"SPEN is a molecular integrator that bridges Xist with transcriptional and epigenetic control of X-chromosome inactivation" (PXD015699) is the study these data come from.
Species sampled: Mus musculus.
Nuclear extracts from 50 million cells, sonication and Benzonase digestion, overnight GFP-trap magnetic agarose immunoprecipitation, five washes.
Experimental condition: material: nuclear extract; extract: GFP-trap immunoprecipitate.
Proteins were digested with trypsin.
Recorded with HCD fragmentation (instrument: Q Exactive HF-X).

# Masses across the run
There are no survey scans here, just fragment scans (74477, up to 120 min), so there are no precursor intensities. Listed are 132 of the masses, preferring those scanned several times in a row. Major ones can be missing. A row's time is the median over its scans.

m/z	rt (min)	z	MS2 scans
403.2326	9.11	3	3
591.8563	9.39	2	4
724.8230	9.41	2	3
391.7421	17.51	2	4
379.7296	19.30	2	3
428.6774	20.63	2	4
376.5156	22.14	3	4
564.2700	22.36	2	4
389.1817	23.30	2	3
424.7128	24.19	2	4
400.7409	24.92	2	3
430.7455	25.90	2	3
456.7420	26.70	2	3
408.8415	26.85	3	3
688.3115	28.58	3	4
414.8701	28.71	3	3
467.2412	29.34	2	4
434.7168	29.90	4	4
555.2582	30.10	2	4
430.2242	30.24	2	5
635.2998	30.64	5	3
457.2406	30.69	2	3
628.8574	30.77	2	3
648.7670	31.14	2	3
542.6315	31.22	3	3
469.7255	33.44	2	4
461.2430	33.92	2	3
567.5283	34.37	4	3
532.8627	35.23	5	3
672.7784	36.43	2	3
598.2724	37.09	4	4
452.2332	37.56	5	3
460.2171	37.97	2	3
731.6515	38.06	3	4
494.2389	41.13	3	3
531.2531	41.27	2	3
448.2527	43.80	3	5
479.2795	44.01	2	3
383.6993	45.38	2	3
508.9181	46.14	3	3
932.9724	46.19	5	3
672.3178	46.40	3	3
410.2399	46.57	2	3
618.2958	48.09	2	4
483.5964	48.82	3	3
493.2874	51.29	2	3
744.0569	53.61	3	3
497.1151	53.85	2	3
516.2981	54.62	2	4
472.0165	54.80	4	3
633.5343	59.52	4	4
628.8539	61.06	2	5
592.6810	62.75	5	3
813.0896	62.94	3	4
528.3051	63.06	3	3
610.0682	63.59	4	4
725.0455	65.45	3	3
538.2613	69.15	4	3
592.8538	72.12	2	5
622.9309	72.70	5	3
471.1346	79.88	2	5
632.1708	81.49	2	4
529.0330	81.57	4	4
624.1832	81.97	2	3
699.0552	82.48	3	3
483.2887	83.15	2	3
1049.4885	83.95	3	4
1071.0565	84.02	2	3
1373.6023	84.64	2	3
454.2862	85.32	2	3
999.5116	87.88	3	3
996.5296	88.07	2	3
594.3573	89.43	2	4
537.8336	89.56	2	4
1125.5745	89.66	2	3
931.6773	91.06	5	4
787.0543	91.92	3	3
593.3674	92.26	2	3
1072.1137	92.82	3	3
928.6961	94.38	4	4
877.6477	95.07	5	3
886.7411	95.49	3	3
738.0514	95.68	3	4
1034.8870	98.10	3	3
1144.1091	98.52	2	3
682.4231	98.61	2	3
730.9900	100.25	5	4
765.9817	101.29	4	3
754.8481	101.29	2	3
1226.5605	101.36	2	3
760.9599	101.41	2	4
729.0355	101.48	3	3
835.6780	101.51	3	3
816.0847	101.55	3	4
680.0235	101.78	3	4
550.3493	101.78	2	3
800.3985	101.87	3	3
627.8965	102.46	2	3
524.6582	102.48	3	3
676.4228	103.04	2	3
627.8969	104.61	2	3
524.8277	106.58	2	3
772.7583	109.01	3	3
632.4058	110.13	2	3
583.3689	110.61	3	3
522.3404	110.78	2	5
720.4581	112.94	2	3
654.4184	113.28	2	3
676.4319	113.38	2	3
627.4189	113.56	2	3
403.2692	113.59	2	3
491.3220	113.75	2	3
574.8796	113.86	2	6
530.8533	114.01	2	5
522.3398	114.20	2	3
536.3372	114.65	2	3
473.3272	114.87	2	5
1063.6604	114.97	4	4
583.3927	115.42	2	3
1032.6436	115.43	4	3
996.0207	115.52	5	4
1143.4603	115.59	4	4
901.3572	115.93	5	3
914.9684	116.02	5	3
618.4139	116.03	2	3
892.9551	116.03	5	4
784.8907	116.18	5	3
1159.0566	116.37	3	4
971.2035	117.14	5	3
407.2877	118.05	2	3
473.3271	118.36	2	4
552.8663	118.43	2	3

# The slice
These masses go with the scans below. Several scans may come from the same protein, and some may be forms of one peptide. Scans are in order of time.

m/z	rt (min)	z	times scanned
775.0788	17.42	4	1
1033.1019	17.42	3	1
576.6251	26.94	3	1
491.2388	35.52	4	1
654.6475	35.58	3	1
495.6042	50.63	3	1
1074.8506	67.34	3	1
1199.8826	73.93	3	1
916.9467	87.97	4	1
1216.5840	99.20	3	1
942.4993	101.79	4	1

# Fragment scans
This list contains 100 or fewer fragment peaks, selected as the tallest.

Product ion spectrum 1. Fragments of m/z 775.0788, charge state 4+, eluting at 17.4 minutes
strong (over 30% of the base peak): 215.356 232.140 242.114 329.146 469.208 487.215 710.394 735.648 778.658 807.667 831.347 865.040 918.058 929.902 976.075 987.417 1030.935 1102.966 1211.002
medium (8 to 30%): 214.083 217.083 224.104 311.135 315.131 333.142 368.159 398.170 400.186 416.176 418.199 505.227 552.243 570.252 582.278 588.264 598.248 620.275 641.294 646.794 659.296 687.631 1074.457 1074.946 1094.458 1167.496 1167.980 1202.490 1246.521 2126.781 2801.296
Potential peptides: {"ATSSGTTASEGSSDGSGNHNEGSTGREGTGEGR": 0.90}
Ions assigned: 232.14: y_2, 418.20: y_4, 582.28: y_12^2, 646.79: y_13^2, 929.90: y_19^2, 620.28: y_19^3, 987.42: y_20^2, 1030.94: y_21^2, 687.63: y_21^3, 1074.46: y_22^2, 1102.97: y_23^2, 735.65: y_23^3, 1167.50: y_24^2, 778.66: y_24^3, 1211.00: y_25^2, 807.67: y_25^3, 1246.52: y_26^2, 831.35: y_26^3, 865.04: y_27^3, 505.23: b_6, 400.19: y_4-H2O, 1094.46: y_23-NH3^2, 1202.49: y_25-NH3^2, 242.11: b_3-H2O, 329.15: b_4-H2O, 487.22: b_6-H2O, 588.26: b_7-H2O, 659.30: b_8-H2O, 217.08: internal SE, 333.14: internal TSSG

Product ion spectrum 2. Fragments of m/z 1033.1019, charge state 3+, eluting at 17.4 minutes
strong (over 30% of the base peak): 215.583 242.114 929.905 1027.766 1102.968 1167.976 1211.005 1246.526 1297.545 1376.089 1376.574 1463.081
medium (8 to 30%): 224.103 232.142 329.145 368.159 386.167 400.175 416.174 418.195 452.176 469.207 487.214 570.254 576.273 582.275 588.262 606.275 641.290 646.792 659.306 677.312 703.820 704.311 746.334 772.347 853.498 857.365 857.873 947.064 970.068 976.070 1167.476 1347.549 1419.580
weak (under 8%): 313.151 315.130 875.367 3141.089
The same neutral mass as scan 1, at another charge and at about the same time. The peaks in common include scan 1's y_2, y_12^2, y_13^2, y_19^2, y_23^2, y_24^2, y_25^2 and y_26^2.
Potential peptides: {"ATSSGTTASEGSSDGSGNHNEGSTGREGTGEGR": 0.99}
Ions assigned: 232.14: y_2, 576.27: y_6, 582.28: y_12^2, 646.79: y_13^2, 703.82: y_14^2, 772.35: y_15^2, 857.87: y_17^2, 929.91: y_19^2, 1102.97: y_23^2, 1167.48: y_24^2, 1211.01: y_25^2, 1246.53: y_26^2, 1347.55: y_28^2, 1376.09: y_29^2, 1419.58: y_30^2, 1463.08: y_31^2, 606.28: b_7, 677.31: b_8, 242.11: b_3-H2O, 329.15: b_4-H2O, 386.17: b_5-H2O, 487.21: b_6-H2O, 588.26: b_7-H2O, 659.31: b_8-H2O, 746.33: b_9-H2O, 875.37: b_10-H2O, 1167.98: y_24^2 iso1

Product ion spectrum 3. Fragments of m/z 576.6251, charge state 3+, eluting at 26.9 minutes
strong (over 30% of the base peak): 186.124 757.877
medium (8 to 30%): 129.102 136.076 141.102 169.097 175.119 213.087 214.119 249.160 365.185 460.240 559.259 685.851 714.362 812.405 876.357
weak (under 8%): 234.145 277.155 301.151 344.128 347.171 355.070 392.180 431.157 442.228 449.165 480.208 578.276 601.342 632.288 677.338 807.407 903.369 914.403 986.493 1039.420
Potential peptides: {"NVSGPMRQQEQQVAR": 0.99}
Ions assigned: 175.12: y_1, 601.34: y_5, 986.49: y_8, 685.85: y_11^2, 714.36: y_12^2, 757.88: y_13^2, 807.41: y_14^2, 214.12: b_2, 301.15: b_3, 677.34: y_11-NH3^2, 186.12: a_2

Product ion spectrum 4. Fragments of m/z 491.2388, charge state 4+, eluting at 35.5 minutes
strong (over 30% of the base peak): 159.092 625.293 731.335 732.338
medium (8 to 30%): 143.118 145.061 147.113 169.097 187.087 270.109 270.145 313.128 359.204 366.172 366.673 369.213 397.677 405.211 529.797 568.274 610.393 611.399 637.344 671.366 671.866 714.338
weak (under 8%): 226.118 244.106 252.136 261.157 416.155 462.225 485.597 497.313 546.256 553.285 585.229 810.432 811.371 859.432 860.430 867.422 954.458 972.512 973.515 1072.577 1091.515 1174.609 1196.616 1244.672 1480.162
Potential peptides: {"GSGTNGIGNIHSGAWGHPSR": 0.90}
Ions assigned: 359.20: y_3, 553.29: y_5, 867.42: y_8, 954.46: y_9, 1091.52: y_10, 546.26: y_10^2, 145.06: b_2, 159.09: Imm-W
Likely also present: DGWGYGSNK, charge 2, m/z 492.21; its peaks: 147.11: y_1, 261.16: y_2, 405.21: y_4, 416.16: b_4, 568.27: y_5, 625.29: y_6, 811.37: y_7

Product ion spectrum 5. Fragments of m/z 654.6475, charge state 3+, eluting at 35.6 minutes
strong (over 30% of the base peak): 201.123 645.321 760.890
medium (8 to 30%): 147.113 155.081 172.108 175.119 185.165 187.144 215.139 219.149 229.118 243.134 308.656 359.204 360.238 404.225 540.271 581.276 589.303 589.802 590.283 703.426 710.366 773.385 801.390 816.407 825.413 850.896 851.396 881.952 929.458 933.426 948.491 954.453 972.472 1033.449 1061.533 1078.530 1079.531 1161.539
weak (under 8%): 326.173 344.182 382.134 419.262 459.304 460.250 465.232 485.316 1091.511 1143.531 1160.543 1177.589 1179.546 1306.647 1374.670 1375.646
The same neutral mass as scan 4, in a different charge state and at about the same time. Shared peaks include that scan's y_3, y_9 and y_10.
Potential peptides: {"GSGTNGIGNIHSGAWGHPSR": 0.90}
Ions assigned: 175.12: y_1, 359.20: y_3, 954.45: y_9, 1091.51: y_10, 1375.65: y_13, 773.39: y_15^2, 850.90: b_18^2, 851.40: b_18^2 iso1

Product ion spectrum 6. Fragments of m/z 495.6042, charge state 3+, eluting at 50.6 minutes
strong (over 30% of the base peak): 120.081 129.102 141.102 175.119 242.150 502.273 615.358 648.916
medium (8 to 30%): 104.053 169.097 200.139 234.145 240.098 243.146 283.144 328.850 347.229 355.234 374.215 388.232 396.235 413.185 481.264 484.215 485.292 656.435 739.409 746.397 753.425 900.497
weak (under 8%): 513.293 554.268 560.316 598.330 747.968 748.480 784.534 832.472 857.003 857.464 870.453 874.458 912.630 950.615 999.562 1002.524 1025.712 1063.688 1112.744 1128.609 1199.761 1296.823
Potential peptides: {"LQIQQQMLQAQR": 0.99}
Ions assigned: 175.12: y_1, 374.22: y_3, 502.27: y_4, 615.36: y_5, 746.40: y_6, 874.46: y_7, 1002.52: y_8, 242.15: b_2, 355.23: b_3, 739.41: b_6, 870.45: b_7, 598.33: y_5-NH3, 104.05: Imm-M
Likely also present: APPSMPTPSSLKKPLVLSK, charge 4, m/z 495.29; its peaks: 169.10: b_2, 234.15: y_2, 347.23: y_3, 656.44: y_6, 784.53: y_7, 912.63: y_8, 1025.71: y_9, 1112.74: y_10, 1296.82: y_12

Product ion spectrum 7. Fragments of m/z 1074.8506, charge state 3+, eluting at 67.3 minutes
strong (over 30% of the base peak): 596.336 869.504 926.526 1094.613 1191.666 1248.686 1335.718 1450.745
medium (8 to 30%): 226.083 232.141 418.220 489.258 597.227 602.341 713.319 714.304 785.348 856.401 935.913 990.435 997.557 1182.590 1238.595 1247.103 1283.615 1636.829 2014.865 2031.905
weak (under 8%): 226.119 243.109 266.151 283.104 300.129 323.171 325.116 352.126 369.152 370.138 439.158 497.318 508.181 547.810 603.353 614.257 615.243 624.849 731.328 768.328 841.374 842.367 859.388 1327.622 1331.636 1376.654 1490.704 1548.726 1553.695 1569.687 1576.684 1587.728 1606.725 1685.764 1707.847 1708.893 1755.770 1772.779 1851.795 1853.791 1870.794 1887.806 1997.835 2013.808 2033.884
Potential peptides: {"QNGSSSAVQKEGNGGNAWDSGPPAGPGILAWGR": 0.99}
Ions assigned: 232.14: y_2, 418.22: y_3, 489.26: y_4, 602.34: y_5, 869.50: y_8, 926.53: y_9, 997.56: y_10, 1094.61: y_11, 547.81: y_11^2, 1191.67: y_12, 596.34: y_12^2, 1248.69: y_13, 624.85: y_13^2, 1335.72: y_14, 1450.75: y_15, 1636.83: y_16, 1707.85: y_17, 1182.59: y_24^2, 1490.70: y_31^2, 243.11: b_2, 300.13: b_3, 731.33: b_8, 859.39: b_9, 1772.78: b_18, 1887.81: b_19, 2031.91: b_21, 226.08: b_2-NH3, 283.10: b_3-NH3, 369.15: b_4-H2O, 370.14: b_4-NH3, 614.26: b_7-H2O, 615.24: b_7-NH3, 713.32: b_8-H2O, 714.30: b_8-NH3, 841.37: b_9-H2O, 842.37: b_9-NH3, 1569.69: b_17-NH3, 785.35: b_17-NH3^2, 1755.77: b_18-NH3, 1870.79: b_19-NH3, 935.91: b_19-NH3^2, 2014.87: b_21-NH3, 226.12: internal PAG, 266.15: internal PPA, 323.17: internal GPPA

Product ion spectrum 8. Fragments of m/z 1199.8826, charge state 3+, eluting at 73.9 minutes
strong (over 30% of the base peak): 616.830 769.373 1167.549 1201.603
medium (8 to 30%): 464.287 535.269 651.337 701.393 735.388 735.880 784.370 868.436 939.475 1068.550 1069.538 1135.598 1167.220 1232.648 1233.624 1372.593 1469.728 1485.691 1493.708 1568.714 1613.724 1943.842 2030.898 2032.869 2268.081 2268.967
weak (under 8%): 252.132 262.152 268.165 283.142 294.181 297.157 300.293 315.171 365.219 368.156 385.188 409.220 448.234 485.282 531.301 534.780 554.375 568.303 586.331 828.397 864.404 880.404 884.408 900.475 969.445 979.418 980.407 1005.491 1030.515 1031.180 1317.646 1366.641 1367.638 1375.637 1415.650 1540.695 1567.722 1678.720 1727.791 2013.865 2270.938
Potential peptides: {"SSIDDSYGRYDLIQNSESPAS(ph)PPVAVPHSWSR": 0.99}
Ions assigned: 262.15: y_2, 448.23: y_3, 535.27: y_4, 769.37: y_6, 385.19: y_6^2, 868.44: y_7, 939.48: y_8, 1135.60: y_10, 568.30: y_10^2, 1232.65: y_11, 616.83: y_11^2, 1567.72: y_14, 784.37: y_14^2, 1415.65: y_25^2, 1540.70: y_27^2, 1372.59: b_12, 1485.69: b_13, 1613.72: b_14, 1727.79: b_15, 864.40: b_15^2, 1943.84: b_17, 2030.90: b_18, 651.34: y_12-H3PO4^2, 735.39: y_14-H3PO4^2, 2013.87: b_18-NH3, 1167.22: prec-H3PO4^3, 268.17: internal PVA, 294.18: internal PPV, 365.22: internal PPVA, 464.29: internal PPVAV, 1167.55: prec-H3PO4^3 iso1, 1568.71: y_14 iso1

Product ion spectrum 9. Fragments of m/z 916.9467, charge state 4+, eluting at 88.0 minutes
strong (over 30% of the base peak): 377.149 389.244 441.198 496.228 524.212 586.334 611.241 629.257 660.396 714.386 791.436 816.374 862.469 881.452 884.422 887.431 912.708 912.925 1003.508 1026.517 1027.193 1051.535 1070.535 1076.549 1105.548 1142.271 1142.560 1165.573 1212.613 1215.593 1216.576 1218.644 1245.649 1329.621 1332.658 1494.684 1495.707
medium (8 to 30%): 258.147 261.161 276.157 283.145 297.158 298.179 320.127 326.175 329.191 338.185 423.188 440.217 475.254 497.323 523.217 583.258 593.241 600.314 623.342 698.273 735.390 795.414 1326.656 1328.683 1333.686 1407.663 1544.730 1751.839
Potential peptides: {"QLTDMGFPREPAEEALKSNSMNLDQAMSALLEK": 0.90}
Ions assigned: 276.16: y_2, 389.24: y_3, 660.40: y_6, 791.44: y_7, 862.47: y_8, 1105.55: y_10, 1218.64: y_11, 1332.66: y_12, 1751.84: y_16, 816.37: b_22^3, 258.15: y_2-H2O, 326.18: b_3-NH3, 440.22: b_4-H2O, 441.20: b_4-NH3, 629.26: b_6-NH3, 884.42: b_16-H2O^2, 1329.62: b_24-NH3^2, 1494.68: b_27-NH3^2, 912.71: prec-NH3^4

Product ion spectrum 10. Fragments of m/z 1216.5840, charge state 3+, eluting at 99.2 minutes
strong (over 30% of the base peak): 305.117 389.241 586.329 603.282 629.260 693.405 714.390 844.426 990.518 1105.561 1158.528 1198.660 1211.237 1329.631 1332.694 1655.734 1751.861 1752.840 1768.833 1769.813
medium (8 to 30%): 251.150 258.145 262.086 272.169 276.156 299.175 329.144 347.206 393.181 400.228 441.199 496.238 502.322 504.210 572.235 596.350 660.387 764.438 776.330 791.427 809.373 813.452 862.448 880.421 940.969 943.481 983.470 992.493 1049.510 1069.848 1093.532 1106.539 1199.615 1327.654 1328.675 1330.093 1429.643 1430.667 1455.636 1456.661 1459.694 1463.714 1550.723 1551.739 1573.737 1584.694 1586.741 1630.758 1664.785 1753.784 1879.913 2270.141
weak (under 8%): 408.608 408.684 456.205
Compared with scan 9, the neutral mass is about 17.03 Da lighter. The peaks in common include that scan's y_2, y_3, y_6, y_7, y_10 and y_16.
Potential peptides: {"(pyro)-QLTDMGFPREPAEEALKSNSMNLDQAMSALLEK": 0.99}
Ions assigned: 276.16: y_2, 389.24: y_3, 502.32: y_4, 660.39: y_6, 791.43: y_7, 990.52: y_9, 1105.56: y_10, 1332.69: y_12, 1463.71: y_13, 1664.79: y_15, 1751.86: y_16, 1879.91: y_17, 441.20: b_4, 572.24: b_5, 629.26: b_6, 776.33: b_7, 1158.53: b_10, 1455.64: b_13, 1584.69: b_14, 1655.73: b_15, 1768.83: b_16, 992.49: b_18^2, 1049.51: b_19^2, 1329.63: b_24^2, 1573.74: b_29^2, 258.15: y_2-H2O, 983.47: b_18-H2O^2

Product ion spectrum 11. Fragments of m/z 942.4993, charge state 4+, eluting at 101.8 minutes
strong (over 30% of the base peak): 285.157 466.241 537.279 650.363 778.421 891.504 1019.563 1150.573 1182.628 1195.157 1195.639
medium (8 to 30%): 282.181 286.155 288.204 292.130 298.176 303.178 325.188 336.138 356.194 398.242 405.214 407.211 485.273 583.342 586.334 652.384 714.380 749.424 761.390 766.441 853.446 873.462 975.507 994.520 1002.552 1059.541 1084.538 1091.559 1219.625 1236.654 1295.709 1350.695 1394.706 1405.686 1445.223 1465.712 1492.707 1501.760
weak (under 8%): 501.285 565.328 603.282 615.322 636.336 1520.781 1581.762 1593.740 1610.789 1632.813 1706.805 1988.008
Potential peptides: {"NIGLSPALLTSPINPQHMTMLNQLYQLQLAYQR": 0.90}
Ions assigned: 303.18: y_2, 466.24: y_3, 537.28: y_4, 650.36: y_5, 778.42: y_6, 891.50: y_7, 1019.56: y_8, 1182.63: y_9, 1295.71: y_10, 1350.70: y_22^2, 285.16: b_3, 398.24: b_4, 485.27: b_5, 766.44: b_8, 1236.65: b_23^2, 286.16: y_2-NH3, 761.39: y_6-NH3, 1520.78: y_12-NH3, 636.34: b_7-NH3, 749.42: b_8-NH3, 282.18: internal PAL, 292.13: internal YQ, 298.18: internal LSP, 325.19: internal PIN, 356.19: internal LNQ, 405.21: internal QLY, 583.34: internal PALLTS

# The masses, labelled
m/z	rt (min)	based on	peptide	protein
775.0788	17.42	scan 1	ATSSGTTASEGSSDGSGNHNEGSTGREGTGEGR	Tnrc6c
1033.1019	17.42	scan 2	ATSSGTTASEGSSDGSGNHNEGSTGREGTGEGR	Tnrc6c
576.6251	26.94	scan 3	NVSGPMRQQEQQVAR	Tnrc6c
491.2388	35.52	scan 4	GSGTNGIGNIHSGAWGHPSR	Tnrc6c
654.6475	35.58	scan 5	GSGTNGIGNIHSGAWGHPSR	Tnrc6c
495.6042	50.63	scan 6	LQIQQQMLQAQR	Tnrc6c
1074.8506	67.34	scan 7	QNGSSSAVQKEGNGGNAWDSGPPAGPGILAWGR	Tnrc6c
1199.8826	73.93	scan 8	SSIDDSYGRYDLIQNSESPAS(ph)PPVAVPHSWSR	Tnrc6c
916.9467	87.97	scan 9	QLTDMGFPREPAEEALKSNSMNLDQAMSALLEK	Tnrc6c
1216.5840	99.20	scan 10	(pyro)-QLTDMGFPREPAEEALKSNSMNLDQAMSALLEK	Tnrc6c
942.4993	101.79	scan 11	NIGLSPALLTSPINPQHMTMLNQLYQLQLAYQR	Tnrc6c

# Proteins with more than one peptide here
- Scans 1, 2, 3, 4, 5, 6, 7, 8, 9, 10 and 11: 8 peptides of Trinucleotide repeat-containing gene 6C protein (Tnrc6c, Q3UHC0). These scans cover residues 281-333, 388-420, 941-973, 1131-1190 and 1338-1369 of its 1690 residues.